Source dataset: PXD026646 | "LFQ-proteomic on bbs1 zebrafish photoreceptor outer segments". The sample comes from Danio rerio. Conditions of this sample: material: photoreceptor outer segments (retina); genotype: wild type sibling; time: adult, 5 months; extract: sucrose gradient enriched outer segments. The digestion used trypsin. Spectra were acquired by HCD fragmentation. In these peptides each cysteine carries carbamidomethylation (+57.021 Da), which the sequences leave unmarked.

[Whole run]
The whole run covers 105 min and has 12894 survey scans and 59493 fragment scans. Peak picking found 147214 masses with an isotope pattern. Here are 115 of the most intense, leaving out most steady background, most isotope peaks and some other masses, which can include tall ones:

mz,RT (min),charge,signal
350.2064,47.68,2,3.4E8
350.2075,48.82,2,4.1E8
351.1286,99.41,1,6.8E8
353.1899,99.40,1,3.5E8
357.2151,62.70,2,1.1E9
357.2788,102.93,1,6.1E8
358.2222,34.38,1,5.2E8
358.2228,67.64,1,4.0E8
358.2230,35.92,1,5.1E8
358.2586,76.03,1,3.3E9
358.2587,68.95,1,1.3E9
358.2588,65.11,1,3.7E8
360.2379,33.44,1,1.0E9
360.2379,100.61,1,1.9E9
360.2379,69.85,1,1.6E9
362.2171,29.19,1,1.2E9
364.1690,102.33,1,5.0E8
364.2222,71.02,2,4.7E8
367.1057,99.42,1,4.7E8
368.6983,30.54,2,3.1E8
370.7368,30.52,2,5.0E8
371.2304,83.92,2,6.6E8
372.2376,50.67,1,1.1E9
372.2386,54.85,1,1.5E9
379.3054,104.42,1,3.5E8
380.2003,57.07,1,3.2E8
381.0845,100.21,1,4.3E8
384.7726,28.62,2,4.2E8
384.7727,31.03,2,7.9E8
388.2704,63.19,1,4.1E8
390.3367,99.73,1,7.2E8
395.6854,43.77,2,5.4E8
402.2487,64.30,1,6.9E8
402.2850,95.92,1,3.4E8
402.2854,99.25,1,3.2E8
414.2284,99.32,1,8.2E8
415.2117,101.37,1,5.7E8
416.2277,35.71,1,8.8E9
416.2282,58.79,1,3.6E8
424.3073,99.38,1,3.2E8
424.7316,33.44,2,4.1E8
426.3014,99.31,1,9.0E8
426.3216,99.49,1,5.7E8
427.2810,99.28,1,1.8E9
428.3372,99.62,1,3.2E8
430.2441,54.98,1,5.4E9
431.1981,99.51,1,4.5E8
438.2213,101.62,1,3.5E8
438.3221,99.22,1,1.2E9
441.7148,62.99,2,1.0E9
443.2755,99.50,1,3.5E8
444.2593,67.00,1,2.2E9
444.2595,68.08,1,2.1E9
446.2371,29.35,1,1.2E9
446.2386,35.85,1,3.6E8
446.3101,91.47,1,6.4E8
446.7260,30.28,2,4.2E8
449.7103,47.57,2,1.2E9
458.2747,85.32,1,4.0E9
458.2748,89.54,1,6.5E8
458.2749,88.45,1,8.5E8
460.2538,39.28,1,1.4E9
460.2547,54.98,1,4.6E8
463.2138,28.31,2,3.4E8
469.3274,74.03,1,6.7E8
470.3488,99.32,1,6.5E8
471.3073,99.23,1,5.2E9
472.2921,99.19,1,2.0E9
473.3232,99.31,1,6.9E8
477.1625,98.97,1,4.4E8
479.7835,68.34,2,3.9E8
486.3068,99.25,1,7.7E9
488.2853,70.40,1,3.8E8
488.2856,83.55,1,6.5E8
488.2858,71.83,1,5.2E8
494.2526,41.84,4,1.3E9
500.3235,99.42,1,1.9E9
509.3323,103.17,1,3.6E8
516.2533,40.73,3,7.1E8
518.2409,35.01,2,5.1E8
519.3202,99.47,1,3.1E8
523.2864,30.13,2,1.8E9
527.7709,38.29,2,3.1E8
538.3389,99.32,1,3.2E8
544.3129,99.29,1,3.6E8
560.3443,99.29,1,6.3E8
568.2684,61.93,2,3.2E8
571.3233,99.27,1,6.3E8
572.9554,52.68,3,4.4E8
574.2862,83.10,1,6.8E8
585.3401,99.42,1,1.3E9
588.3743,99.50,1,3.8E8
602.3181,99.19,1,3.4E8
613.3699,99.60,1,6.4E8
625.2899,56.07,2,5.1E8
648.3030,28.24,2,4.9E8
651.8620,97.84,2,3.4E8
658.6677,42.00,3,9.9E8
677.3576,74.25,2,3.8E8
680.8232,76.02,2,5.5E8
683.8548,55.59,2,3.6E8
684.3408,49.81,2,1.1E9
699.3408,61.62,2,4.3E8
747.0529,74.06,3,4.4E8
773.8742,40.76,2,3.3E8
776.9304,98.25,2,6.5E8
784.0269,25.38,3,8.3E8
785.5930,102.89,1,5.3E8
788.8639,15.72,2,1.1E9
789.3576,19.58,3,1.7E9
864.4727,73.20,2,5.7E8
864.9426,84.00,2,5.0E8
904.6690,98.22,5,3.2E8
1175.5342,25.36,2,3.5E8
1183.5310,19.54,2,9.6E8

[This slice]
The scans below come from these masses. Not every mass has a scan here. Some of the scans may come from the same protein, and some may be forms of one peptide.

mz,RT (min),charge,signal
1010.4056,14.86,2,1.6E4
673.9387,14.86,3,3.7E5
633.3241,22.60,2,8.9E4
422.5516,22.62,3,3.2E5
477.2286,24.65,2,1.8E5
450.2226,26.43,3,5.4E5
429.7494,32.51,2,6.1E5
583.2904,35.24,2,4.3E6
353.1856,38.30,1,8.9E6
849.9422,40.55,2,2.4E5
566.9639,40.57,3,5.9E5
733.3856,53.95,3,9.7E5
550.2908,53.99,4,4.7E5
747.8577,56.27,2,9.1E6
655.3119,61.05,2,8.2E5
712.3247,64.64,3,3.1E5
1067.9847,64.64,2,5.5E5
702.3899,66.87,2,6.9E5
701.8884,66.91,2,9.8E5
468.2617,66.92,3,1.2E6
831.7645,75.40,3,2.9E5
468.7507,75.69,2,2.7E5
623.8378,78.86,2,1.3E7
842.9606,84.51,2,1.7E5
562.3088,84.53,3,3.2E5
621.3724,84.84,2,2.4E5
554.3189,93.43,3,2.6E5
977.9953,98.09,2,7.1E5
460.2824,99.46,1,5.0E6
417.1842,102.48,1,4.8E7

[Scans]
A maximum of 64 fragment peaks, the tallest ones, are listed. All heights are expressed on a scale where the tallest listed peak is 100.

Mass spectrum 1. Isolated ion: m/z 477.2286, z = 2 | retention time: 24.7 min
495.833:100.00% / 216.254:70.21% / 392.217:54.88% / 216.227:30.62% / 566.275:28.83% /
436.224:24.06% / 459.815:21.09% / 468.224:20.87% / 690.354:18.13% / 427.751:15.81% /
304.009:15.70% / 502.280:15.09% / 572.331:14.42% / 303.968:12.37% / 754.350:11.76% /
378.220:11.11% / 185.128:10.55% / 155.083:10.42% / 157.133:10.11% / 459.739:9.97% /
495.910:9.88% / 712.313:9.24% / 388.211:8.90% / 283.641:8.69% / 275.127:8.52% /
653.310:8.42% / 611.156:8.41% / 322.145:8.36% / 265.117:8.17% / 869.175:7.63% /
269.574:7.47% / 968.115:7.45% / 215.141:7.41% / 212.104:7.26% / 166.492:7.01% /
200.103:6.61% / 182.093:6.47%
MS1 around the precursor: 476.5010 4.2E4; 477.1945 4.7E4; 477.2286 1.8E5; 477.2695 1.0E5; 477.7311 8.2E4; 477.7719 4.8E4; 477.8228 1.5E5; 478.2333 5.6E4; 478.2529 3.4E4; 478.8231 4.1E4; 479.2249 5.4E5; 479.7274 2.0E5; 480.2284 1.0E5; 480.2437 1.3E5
Fragment annotation: y4 at 566.275; y4++ at 283.641; y5 +S at 653.310; y6 +T at 754.350; b2 +QA at 200.103; y4-CH4SO at 502.280; y4-NH3++ at 275.127; y6-CH4SO at 690.354; b2-H2O at 182.093; parent-H2O++ at 468.224
Putative peptide: QATSPM[+15.9949]FR
Certainty: fairly confident

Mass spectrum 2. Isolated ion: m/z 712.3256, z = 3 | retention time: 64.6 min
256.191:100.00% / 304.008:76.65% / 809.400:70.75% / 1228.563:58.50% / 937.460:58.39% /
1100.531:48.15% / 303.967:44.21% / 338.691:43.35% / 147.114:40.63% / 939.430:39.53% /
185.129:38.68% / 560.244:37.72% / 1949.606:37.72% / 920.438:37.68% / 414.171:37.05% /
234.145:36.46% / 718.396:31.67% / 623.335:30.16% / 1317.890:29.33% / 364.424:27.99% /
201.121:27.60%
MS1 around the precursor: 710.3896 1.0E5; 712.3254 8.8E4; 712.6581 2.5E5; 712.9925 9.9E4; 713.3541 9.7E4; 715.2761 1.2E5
Fragment annotation: y1 +K at 147.114; y2 +S at 234.145; y5 +FEI at 623.335; y7 +DA at 809.400; y8 +Q at 937.460; y9 +Y at 1100.531; y11 +GA at 1228.563; y6-H2O++ at 338.691; y8-NH3 at 920.438; b5-H2O at 560.244; IS internal at 201.121
Putative peptide: M[+15.9949]DTITNSQGAYQDAFEISK
Certainty: fairly confident

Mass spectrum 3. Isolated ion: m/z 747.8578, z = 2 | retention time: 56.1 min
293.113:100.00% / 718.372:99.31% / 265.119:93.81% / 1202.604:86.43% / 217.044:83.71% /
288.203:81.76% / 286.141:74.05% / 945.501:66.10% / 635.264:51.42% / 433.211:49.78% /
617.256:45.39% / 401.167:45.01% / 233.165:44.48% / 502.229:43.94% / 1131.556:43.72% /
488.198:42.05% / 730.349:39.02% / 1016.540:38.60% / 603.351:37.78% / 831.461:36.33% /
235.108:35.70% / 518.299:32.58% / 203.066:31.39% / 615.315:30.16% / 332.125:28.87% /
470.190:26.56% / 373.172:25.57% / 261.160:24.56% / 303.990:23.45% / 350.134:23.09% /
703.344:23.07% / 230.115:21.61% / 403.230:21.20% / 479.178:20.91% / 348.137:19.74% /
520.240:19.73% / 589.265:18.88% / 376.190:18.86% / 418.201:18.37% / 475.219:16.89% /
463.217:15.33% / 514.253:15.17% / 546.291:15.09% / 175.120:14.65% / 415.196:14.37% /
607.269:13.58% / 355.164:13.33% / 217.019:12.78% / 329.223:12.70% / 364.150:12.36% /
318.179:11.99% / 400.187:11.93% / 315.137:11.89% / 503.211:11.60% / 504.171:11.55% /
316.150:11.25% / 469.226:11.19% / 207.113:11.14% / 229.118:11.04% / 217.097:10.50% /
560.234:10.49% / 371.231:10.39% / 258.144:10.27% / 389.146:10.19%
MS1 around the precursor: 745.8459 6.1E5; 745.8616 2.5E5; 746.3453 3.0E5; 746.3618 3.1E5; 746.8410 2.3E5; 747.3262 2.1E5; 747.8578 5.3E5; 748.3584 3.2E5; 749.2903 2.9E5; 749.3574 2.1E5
Fragment annotation: y1 +R at 175.120; y2 +L at 288.203; y3 +D at 403.230; y5 +TV at 603.351; y6 +D at 718.372; y7 +I at 831.461; y8 +N at 945.501; y9 +A at 1016.540; y10 +D at 1131.556; y11 +A at 1202.604; b2 +YE at 293.113; b3 +A at 364.150; b4 +D at 479.178; a2 at 265.119; DTV internal at 316.150
Putative peptide: YEADANIDTVDLR
Certainty: confident

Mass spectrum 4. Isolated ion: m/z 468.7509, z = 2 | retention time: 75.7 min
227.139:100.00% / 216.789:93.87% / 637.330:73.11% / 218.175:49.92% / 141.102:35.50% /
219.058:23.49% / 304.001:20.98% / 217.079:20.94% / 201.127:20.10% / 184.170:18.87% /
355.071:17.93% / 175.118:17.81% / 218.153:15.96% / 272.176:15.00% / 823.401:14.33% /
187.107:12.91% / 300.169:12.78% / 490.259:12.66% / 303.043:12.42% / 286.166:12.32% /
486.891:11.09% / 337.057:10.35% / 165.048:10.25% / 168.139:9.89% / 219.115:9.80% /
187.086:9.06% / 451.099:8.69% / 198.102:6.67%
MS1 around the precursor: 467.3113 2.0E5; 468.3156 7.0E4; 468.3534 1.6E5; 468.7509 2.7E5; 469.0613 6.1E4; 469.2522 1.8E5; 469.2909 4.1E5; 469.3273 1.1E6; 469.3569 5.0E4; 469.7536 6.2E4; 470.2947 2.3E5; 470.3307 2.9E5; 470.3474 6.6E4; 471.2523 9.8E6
Fragment annotation: y1 +R at 175.118; y4 +TVD at 490.259; y5 +F at 637.330; y6 +W at 823.401; b2 +LW at 300.169; a2 at 272.176
Putative peptide: LWFTVDR
Certainty: fairly confident

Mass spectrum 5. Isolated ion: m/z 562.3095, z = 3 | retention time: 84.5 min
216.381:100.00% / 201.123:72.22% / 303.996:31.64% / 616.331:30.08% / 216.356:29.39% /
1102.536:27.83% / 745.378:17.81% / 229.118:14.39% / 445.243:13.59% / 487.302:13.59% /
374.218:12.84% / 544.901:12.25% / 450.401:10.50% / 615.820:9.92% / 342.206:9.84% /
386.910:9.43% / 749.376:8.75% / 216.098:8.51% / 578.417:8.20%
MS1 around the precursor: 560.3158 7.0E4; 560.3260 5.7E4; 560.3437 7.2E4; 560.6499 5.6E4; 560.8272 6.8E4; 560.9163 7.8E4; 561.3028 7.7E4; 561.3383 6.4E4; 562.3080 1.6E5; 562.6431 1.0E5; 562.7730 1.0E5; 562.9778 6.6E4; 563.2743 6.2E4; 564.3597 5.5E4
Fragment annotation: y3 +QAR at 374.218; y4 +I at 487.302; y5 +E at 616.331; y6 +E at 745.378; y9 +DEL at 1102.536; y10++ +K at 615.820; b2 +DI at 229.118; b3 +L at 342.206; a2 at 201.123
Putative peptide: DILLKDELEEIQAR
Certainty: confident

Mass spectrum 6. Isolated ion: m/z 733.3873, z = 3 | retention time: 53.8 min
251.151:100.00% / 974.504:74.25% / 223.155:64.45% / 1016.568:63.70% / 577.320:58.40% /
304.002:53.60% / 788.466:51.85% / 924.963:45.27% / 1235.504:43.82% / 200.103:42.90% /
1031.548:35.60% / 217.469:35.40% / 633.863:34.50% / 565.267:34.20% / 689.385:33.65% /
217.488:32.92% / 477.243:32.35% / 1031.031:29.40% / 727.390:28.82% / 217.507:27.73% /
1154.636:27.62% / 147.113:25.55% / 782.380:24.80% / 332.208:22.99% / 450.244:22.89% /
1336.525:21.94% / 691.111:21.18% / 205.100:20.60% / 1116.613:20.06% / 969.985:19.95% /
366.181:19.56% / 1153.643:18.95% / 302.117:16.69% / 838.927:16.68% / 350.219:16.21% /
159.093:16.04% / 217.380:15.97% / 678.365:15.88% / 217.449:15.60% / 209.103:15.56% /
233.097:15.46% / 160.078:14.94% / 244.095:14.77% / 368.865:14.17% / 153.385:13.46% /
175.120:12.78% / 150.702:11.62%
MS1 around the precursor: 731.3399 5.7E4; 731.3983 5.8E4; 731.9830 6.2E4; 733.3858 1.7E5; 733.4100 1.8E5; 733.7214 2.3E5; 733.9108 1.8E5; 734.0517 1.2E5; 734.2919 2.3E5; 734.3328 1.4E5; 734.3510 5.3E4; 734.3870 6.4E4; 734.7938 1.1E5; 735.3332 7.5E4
Fragment annotation: y1 +K at 147.113; y9 at 1116.613; y14++ at 782.380; y15++ +L at 838.927; y17++ +TA at 924.963; y18++ +V at 974.504; y19++ +L at 1031.031; b2 +HL at 251.151; b3 +V at 350.219; b18++ at 969.985; b3-H2O at 332.208; a2 at 223.155; parent-H2O+++ at 727.390
Putative peptide: HLVTALGSTSDSQNLREELK
Certainty: fairly confident

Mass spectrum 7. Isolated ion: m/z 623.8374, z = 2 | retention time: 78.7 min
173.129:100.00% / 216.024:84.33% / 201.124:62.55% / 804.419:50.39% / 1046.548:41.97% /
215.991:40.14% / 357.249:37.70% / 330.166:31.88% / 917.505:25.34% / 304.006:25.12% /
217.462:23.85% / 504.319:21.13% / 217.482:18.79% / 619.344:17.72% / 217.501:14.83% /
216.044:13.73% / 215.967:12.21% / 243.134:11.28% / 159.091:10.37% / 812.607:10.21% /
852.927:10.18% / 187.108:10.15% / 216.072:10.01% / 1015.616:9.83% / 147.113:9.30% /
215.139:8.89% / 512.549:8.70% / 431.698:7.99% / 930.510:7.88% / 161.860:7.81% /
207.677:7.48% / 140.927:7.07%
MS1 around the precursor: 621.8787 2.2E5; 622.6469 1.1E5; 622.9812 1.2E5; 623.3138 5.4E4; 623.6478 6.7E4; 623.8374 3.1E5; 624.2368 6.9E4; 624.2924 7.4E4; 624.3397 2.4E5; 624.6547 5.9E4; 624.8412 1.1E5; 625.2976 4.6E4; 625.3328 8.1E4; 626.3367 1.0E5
Fragment annotation: y1 +K at 147.113; y3 +PL at 357.249; y4 +F at 504.319; y5 +D at 619.344; y7 +GQ at 804.419; y8 +I at 917.505; y9 +E at 1046.548; b2 +SL at 201.124; b3 +E at 330.166; a2 at 173.129; LE-CO internal at 215.139; LE internal at 243.134
Putative peptide: SLEIGQDFPLK
Certainty: confident

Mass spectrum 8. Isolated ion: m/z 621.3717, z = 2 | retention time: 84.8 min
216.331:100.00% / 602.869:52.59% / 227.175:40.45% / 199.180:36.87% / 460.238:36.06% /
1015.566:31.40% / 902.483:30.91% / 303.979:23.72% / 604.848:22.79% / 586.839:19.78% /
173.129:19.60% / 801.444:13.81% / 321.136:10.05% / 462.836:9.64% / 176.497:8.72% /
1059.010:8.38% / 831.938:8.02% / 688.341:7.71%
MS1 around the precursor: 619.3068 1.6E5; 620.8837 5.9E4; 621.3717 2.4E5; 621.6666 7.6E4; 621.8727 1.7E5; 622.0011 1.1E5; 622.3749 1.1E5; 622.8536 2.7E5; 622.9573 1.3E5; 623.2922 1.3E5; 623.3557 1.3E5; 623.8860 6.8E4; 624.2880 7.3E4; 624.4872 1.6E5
Fragment annotation: y4 at 460.238; y6 +ID at 688.341; y7 +L at 801.444; y8 +T at 902.483; y9 +I at 1015.566; b2 +IL at 227.175; a2 at 199.180
Putative peptide: ILITLIDPSEK
Certainty: confident

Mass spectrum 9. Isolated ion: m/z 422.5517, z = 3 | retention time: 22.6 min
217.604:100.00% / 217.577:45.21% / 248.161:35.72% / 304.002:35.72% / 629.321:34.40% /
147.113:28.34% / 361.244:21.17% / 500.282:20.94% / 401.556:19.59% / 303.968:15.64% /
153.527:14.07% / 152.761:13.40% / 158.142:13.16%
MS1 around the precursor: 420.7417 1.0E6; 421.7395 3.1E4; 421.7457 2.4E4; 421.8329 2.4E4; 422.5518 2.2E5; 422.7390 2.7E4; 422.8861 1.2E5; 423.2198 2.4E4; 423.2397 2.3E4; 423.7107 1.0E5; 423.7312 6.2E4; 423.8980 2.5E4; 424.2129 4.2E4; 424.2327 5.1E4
Fragment annotation: y1 +K at 147.113; y2 +T at 248.161; y3 +L at 361.244; b4 at 500.282; b5 +E at 629.321
Putative peptide: LRETEEM[+15.9949]LTK
Certainty: confident

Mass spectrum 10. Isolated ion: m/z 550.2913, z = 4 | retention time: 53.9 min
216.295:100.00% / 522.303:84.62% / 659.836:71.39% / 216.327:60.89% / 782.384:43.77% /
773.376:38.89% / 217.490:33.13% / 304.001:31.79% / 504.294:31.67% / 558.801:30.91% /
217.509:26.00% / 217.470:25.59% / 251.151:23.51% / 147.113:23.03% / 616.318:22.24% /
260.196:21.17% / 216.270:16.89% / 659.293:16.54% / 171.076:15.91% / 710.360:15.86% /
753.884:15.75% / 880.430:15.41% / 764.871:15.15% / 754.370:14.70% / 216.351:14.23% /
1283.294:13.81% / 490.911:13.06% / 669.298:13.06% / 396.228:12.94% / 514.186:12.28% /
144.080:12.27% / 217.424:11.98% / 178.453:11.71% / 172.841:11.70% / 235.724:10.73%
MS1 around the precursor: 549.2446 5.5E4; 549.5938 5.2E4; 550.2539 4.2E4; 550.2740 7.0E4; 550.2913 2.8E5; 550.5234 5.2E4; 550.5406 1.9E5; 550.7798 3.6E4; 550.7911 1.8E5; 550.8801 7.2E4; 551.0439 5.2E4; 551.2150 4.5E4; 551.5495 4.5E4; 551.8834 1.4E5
Same neutral mass as scan 6, at another charge and at about the same time. The peaks in common include that scan's b2, y1 and y14++.
Fragment annotation: y1 +K at 147.113; y2 +L at 260.196; y9++ at 558.801; y10++ +D at 616.318; y11++ +S at 659.836; y12++ +T at 710.360; y13++ +S at 753.884; y14++ +G at 782.384; b2 +HL at 251.151; b5 +VTA at 522.303; y14-H2O++ at 773.376; b5-H2O at 504.294; b15-NH3++ at 754.370
Putative peptide: HLVTALGSTSDSQNLREELK
Certainty: confident

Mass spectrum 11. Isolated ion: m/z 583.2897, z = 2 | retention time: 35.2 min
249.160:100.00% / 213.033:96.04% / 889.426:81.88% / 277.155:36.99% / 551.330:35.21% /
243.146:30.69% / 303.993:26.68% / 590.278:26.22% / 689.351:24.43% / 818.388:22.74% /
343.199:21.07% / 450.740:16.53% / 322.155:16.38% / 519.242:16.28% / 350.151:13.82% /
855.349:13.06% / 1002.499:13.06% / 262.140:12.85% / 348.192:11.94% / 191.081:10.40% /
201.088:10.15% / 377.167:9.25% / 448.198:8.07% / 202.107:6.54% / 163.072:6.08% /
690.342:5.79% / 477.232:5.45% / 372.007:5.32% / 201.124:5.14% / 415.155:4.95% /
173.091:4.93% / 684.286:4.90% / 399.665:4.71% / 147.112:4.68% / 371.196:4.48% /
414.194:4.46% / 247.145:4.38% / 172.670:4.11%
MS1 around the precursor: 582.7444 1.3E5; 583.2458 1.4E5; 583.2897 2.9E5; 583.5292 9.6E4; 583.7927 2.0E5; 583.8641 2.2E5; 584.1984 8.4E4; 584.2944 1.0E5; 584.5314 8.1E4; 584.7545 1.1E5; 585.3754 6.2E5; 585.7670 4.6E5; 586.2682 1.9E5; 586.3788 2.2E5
Fragment annotation: y1 +K at 147.112; y2 +D at 262.140; y3 +D at 377.167; y5 +AA at 519.242; y6 +A at 590.278; y7 +V at 689.351; y8 +E at 818.388; y9 +A at 889.426; b2 +YL at 277.155; b3 +A at 348.192; b4 +E at 477.232; a2 at 249.160; AE-CO internal at 173.091; AE internal at 201.088
Putative peptide: YLAEVAAADDK
Certainty: confident

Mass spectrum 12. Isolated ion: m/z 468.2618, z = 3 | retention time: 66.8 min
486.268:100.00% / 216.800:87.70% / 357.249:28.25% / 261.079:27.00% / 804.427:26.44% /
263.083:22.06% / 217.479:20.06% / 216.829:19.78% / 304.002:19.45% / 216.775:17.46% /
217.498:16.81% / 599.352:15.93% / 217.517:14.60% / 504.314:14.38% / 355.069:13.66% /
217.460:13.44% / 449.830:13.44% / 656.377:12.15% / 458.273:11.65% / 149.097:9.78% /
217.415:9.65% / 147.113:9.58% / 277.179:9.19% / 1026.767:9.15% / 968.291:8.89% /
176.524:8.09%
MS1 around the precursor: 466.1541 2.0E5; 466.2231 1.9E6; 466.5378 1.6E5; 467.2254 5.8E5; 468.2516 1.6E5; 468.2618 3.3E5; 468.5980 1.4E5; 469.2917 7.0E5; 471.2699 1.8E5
Against scan 7, the neutral mass is about 156.10 Da heavier. Shared peaks include scan 7's y1, y3 and y7. Shifted by that mass: that scan's b3 to 486.268 (b4 here).
Fragment annotation: y1 +K at 147.113; y3 +PL at 357.249; y7 at 804.427; b4 at 486.268; b5 +I at 599.352; b6 +G at 656.377; a4 at 458.273
Putative peptide: RSLEIGQDFPLK
Certainty: confident

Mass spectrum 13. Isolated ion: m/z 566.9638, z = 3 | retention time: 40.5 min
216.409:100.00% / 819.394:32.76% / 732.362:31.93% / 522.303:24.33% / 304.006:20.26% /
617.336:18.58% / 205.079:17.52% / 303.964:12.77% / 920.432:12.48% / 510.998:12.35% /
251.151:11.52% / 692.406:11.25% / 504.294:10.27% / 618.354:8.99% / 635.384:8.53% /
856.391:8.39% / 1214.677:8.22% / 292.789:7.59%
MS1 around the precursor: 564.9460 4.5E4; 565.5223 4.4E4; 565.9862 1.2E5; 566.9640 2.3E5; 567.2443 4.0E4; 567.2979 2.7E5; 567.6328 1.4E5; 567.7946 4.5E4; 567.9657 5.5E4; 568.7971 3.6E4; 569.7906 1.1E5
Fragment annotation: y5 at 617.336; y6 +D at 732.362; y7 +S at 819.394; y8 +T at 920.432; b2 +HL at 251.151; b5 +VTA at 522.303; b6 +L at 635.384; b7 +G at 692.406; b5-H2O at 504.294
Putative peptide: HLVTALGSTSDSQNLR
Certainty: confident

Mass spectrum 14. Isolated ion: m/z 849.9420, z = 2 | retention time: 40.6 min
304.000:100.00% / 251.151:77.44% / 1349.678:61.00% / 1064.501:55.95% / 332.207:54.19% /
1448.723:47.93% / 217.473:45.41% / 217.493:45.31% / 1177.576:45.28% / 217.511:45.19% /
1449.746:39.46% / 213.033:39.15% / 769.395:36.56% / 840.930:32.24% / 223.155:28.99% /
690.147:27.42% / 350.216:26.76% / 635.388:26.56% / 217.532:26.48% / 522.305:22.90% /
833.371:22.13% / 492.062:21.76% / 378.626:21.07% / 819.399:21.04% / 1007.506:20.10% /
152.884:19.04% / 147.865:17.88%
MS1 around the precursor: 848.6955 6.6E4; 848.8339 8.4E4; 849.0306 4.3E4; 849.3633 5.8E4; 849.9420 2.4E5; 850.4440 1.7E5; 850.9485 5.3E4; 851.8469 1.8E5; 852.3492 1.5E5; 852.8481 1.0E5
The same neutral mass as scan 13, at another charge and at about the same time. Shared peaks include scan 13's b2, b5, b6 and y7.
Fragment annotation: y7 at 819.399; y10 +GST at 1064.501; y11 +L at 1177.576; y13 +TA at 1349.678; y14 +V at 1448.723; b2 +HL at 251.151; b3 +V at 350.216; b5 +TA at 522.305; b6 +L at 635.388; b3-H2O at 332.207; a2 at 223.155; parent-H2O++ at 840.930
Putative peptide: HLVTALGSTSDSQNLR
Certainty: fairly confident

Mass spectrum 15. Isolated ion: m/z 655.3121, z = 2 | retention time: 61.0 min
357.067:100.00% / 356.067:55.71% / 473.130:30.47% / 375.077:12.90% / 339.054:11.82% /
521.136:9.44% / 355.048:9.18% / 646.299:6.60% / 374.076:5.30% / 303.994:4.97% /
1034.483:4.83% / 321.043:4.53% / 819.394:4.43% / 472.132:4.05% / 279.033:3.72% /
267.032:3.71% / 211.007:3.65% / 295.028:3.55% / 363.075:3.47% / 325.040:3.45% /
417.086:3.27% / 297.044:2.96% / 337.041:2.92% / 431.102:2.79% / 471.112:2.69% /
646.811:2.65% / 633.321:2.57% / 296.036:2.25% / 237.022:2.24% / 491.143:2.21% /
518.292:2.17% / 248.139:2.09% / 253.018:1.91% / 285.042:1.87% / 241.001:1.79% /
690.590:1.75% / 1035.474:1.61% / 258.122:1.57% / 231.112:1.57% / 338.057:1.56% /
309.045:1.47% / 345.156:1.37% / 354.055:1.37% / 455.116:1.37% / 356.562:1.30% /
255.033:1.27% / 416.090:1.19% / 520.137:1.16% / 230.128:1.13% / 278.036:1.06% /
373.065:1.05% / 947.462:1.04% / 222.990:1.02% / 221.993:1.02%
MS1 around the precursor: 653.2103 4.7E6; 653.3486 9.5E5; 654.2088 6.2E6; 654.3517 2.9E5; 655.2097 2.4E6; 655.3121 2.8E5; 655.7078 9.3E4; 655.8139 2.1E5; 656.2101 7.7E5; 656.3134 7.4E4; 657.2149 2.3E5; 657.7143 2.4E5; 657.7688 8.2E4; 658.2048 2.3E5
Fragment annotation: y4 at 518.292; y5 +D at 633.321; y6 +W at 819.394; y7 +Q at 947.462; y8 +S at 1034.483; b2-H2O at 258.122; b3-H2O at 345.156; a2 at 248.139; parent-H2O++ at 646.299; parent-NH3++ at 646.811
Putative peptide: QFSQWDETLR
Certainty: fairly confident

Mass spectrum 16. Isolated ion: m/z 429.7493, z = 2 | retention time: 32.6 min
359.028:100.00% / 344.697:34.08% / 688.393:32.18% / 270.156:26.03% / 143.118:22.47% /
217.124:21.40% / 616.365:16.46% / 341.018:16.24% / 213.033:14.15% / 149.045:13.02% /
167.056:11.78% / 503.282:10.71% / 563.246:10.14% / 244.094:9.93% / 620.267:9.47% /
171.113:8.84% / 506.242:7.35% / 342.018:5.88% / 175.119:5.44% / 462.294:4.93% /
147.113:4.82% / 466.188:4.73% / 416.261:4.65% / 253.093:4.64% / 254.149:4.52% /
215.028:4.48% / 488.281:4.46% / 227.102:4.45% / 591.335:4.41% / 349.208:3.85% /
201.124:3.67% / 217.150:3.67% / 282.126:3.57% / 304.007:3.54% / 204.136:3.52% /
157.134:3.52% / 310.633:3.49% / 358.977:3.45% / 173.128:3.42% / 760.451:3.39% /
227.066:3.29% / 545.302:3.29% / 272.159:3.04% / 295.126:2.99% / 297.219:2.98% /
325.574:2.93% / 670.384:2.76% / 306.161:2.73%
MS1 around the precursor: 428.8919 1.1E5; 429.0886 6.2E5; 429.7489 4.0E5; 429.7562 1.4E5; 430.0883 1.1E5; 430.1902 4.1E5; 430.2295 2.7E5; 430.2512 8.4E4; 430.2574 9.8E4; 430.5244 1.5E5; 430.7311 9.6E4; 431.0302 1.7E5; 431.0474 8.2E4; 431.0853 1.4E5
Fragment annotation: y1 +K at 147.113; y3 +TT at 349.208; y4 +L at 462.294; y5 +E at 591.335; y6 +P at 688.393; y6++ at 344.697; b2 +AV at 171.113; y6-H2O at 670.384; a2 at 143.118
Putative peptide: AVPELTTK
Certainty: confident

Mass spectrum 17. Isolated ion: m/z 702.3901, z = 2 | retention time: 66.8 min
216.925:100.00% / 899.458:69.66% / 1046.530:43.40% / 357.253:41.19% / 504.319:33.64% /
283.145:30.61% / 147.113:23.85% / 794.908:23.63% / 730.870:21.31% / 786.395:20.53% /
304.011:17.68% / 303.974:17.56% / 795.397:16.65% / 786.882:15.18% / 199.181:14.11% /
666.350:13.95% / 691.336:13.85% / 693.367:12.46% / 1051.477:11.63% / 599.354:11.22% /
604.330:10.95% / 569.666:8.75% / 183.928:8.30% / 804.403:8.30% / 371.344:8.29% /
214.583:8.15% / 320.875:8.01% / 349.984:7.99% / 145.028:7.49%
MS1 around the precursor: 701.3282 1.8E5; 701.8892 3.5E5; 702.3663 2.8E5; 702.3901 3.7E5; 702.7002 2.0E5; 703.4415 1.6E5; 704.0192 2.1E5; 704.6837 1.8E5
Fragment annotation: y1 +K at 147.113; y3 +PL at 357.253; y4 +F at 504.319; b5 at 599.354; b8 +GQD at 899.458; b9 +F at 1046.530
Putative peptide: RSLEIGQDFPLK picked at isotope +1
Certainty: fairly confident

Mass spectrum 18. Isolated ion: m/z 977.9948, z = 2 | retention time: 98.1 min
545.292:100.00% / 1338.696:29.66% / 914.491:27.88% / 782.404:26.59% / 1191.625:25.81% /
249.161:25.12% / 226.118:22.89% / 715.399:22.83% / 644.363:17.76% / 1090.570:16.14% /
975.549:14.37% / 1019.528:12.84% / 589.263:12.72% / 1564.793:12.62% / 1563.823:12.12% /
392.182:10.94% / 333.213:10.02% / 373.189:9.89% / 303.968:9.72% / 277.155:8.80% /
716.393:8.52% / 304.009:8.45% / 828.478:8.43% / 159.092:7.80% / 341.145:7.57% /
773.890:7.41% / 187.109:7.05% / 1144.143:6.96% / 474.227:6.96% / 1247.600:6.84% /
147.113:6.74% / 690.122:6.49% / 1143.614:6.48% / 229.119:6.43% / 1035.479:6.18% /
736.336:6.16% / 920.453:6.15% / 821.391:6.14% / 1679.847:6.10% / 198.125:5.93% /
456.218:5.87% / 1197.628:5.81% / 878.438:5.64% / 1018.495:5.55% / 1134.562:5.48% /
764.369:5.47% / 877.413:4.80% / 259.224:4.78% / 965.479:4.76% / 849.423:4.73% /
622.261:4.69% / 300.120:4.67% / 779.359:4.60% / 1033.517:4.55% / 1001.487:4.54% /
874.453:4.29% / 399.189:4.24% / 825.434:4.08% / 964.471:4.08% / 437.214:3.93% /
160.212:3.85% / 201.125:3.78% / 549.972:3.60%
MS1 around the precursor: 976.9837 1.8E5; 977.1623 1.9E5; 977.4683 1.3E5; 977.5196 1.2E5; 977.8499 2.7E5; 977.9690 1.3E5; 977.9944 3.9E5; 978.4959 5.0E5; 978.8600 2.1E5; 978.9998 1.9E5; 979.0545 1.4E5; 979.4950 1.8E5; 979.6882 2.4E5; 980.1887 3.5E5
Fragment annotation: y1 +K at 147.113; y3 +SV at 333.213; y5 +PD at 545.292; y6 +V at 644.363; y7 +A at 715.399; y8 +I at 828.478; y9 +F at 975.549; y10 +D at 1090.570; y11 +T at 1191.625; y12 +F at 1338.696; y14 +PQ at 1563.823; y14++ at 782.404; b2 +YL at 277.155; b3 +D at 392.182; b6 +PQF at 764.369; y14-NH3++ at 773.890; a2 at 249.161; SV internal at 187.109; PQ-CO internal at 198.125; LD-CO internal at 201.125; PQ internal at 226.118; LD internal at 229.119; PDS internal at 300.120; DPQ internal at 341.145; PQF internal at 373.189; VPDS internal at 399.189; PQFTD internal at 589.263; PQFTDF internal at 736.336
Putative peptide: YLDPQFTDFIAVPDSVK
Certainty: confident

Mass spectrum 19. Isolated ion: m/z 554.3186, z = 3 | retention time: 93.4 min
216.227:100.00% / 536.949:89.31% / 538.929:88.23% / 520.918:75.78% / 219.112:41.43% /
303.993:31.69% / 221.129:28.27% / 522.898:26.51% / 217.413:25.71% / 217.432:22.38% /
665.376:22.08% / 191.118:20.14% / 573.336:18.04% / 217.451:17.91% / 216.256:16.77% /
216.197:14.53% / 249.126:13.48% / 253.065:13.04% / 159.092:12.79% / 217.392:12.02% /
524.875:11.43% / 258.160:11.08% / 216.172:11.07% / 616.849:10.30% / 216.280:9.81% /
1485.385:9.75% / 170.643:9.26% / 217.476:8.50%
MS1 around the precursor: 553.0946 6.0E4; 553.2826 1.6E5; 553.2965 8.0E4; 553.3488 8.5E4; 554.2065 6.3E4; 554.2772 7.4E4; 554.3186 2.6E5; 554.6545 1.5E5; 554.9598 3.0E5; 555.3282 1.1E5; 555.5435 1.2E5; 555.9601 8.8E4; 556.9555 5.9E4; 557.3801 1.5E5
Fragment annotation: y11++ at 573.336; y12++ +S at 616.849; y13++ +P at 665.376; b2 +FA at 219.112; a2 at 191.118
Putative peptide: FALPSPEHVLGLPVGK
Certainty: fairly confident

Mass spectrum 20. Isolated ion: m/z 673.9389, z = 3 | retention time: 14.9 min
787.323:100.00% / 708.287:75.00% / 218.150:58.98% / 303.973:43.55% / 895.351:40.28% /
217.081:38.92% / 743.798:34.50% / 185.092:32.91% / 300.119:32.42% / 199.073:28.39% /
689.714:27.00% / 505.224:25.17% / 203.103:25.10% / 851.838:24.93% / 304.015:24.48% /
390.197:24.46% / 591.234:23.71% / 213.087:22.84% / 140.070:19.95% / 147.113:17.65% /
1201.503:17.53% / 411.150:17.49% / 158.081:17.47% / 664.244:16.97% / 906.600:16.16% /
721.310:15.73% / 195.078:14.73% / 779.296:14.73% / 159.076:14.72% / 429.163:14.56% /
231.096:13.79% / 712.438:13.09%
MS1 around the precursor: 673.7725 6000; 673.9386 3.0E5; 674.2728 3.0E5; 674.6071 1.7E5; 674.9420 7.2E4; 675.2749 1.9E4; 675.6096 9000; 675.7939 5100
Fragment annotation: y1 +K at 147.113; y2 +A at 218.150; y4 +GD at 390.197; y5 +N[+0.9840] at 505.224; y7 +SE at 721.310; y13++ at 708.287; y14++ +A at 743.798; y15++ +S at 787.323; y16++ +E at 851.838; y17++ +S at 895.351; b2 +ET at 231.096; y12-NH3++ at 664.244; b2-H2O at 213.087; b3-H2O at 300.119; b4-H2O at 429.163; a2 at 203.103; SA internal at 159.076; SE-H2O internal at 199.073; SE internal at 217.081
Putative peptide: ETSESAANEENHSEN[+0.9840]GDAK
Certainty: confident

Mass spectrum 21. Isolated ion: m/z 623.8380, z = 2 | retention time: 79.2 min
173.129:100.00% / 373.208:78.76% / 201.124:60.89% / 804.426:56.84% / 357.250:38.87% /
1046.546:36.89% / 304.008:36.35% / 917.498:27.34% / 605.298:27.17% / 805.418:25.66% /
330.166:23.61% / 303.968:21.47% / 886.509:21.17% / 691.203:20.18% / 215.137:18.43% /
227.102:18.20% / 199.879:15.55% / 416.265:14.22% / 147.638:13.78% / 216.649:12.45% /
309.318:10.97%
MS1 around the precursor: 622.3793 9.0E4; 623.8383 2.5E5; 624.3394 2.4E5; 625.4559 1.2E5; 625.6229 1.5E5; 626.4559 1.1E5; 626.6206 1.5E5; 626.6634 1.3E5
Same precursor as scan 7. The peaks in common include scan 7's b2, b3, y3, y7, y8 and y9.
Fragment annotation: y3 +PLK at 357.250; y7 at 804.426; y8 +I at 917.498; y9 +E at 1046.546; b2 +SL at 201.124; b3 +E at 330.166; a2 at 173.129
Putative peptide: SLEIGQDFPLK
Certainty: fairly confident

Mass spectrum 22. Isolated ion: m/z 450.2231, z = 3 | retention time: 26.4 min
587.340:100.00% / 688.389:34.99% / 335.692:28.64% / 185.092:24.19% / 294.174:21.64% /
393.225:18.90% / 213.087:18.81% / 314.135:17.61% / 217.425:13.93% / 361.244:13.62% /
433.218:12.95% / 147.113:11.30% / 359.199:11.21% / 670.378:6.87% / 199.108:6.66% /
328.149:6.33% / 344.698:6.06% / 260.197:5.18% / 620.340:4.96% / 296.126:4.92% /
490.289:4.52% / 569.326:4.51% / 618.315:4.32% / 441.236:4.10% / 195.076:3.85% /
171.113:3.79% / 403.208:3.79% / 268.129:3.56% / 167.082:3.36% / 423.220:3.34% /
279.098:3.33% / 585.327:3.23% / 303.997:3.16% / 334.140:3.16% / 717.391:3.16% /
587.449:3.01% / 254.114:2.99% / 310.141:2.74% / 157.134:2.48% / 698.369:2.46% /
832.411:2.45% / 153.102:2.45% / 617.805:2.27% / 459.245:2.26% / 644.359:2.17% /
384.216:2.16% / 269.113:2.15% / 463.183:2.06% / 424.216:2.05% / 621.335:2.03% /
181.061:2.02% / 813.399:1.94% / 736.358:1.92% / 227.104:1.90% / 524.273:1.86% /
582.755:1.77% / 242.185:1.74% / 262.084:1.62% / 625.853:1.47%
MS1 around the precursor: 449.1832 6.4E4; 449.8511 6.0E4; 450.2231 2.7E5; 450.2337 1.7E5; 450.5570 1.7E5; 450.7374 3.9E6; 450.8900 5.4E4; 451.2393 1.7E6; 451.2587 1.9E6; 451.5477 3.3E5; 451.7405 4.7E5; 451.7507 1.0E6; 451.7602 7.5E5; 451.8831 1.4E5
Fragment annotation: y1 +K at 147.113; y5 at 618.315; y6 +V at 717.391; y6++ at 359.199; y7 +D at 832.411; y11++ at 617.805; b2 +NM[+15.9949] at 262.084
Putative peptide: NM[+15.9949]AAIDVADREK
Certainty: fairly confident

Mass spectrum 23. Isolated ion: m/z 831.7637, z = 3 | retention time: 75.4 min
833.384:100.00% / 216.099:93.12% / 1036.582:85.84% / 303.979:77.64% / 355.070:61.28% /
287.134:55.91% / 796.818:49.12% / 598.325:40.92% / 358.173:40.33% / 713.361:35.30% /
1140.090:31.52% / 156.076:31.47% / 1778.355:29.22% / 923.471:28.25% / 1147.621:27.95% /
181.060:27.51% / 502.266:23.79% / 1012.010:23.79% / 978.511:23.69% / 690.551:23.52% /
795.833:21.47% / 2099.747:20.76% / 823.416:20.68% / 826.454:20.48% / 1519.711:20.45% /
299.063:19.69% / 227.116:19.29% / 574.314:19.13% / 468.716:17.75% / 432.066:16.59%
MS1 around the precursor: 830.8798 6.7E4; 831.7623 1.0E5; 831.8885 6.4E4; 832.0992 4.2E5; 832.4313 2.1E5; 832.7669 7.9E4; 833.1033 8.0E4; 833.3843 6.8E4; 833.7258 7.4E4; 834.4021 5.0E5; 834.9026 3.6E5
Fragment annotation: y5 at 598.325; y6 +D at 713.361; y7 +L at 826.454; y9 +PL at 1036.582; y17++ at 1012.010; b2 +SQ at 216.099; b3 +A at 287.134; b4 +A at 358.173; y10-NH3 at 1147.621; y10-NH3++ at 574.314; b8-H2O at 823.416; b9-NH3 at 923.471
Putative peptide: SQAALLEQVQNM[+15.9949]QPLLDSNHIK
Certainty: fairly confident

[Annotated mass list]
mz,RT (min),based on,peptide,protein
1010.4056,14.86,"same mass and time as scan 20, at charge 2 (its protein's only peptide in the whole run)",ETSESAANEENHSEN[+0.9840]GDAK,hmgn6 (rests on one peptide)
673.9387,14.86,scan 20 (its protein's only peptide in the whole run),ETSESAANEENHSEN[+0.9840]GDAK,hmgn6 (rests on one peptide)
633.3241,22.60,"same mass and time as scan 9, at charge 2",LRETEEM[+15.9949]LTK,chmp4b
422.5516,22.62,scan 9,LRETEEM[+15.9949]LTK,chmp4b
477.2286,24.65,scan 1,QATSPM[+15.9949]FR,shmt2
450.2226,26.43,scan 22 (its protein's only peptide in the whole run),NM[+15.9949]AAIDVADREK,cdipt (rests on one peptide)
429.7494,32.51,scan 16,AVPELTTK,dctn3
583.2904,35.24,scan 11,YLAEVAAADDK,ywhaqa
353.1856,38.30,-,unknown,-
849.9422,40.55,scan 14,HLVTALGSTSDSQNLR,si:ch73-167i17.6
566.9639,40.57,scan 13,HLVTALGSTSDSQNLR,si:ch73-167i17.6
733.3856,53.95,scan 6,HLVTALGSTSDSQNLREELK,si:ch73-167i17.6
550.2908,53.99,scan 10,HLVTALGSTSDSQNLREELK,si:ch73-167i17.6
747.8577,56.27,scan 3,YEADANIDTVDLR,si:ch73-167i17.6
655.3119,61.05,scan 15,QFSQWDETLR,dctn3
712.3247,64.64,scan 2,M[+15.9949]DTITNSQGAYQDAFEISK,ywhaqa
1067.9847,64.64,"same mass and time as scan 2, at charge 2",M[+15.9949]DTITNSQGAYQDAFEISK,ywhaqa
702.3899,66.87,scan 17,RSLEIGQDFPLK picked at isotope +1,si:ch73-167i17.6
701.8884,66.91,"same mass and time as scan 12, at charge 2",RSLEIGQDFPLK,si:ch73-167i17.6
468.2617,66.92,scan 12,RSLEIGQDFPLK,si:ch73-167i17.6
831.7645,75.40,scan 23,SQAALLEQVQNM[+15.9949]QPLLDSNHIK,dctn3
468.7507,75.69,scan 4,LWFTVDR,cyb5r1
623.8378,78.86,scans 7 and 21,SLEIGQDFPLK,si:ch73-167i17.6
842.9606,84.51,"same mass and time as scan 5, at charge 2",DILLKDELEEIQAR,cyb5r1
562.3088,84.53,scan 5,DILLKDELEEIQAR,cyb5r1
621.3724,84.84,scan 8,ILITLIDPSEK,cyb5r1
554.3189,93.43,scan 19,FALPSPEHVLGLPVGK,cyb5r1
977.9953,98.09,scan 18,YLDPQFTDFIAVPDSVK,dctn3
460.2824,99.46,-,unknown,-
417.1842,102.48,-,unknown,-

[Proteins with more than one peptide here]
- Scans 2 and 11: 2 peptides of Tyrosine 3-monooxygenase/tryptophan 5-monooxygenase activation protein, theta polypeptide a (ywhaqa, Q7ZUM0). These scans cover residues 128-157 of its 245 residues.
- Scans 3, 6, 7, 10, 12, 13, 14, 17 and 21: 5 peptides of Regulator of G-protein signaling 9-binding protein (si:ch73-167i17.6, A0A8M2BH52). These scans cover residues 22-41, 95-106 and 136-148 of its 242 residues.
- Scans 4, 5, 8 and 19: 4 peptides of NADH-cytochrome b5 reductase (cyb5r1, Q7ZVF8). These scans cover residues 35-45, 65-80, 218-231 and 238-244 of its 304 residues.
- Scans 15, 16, 18 and 23: 4 peptides of Dynactin 3 (P22) (dctn3, Q6GQL6). These scans cover residues 69-85, 98-127 and 166-175 of its 187 residues.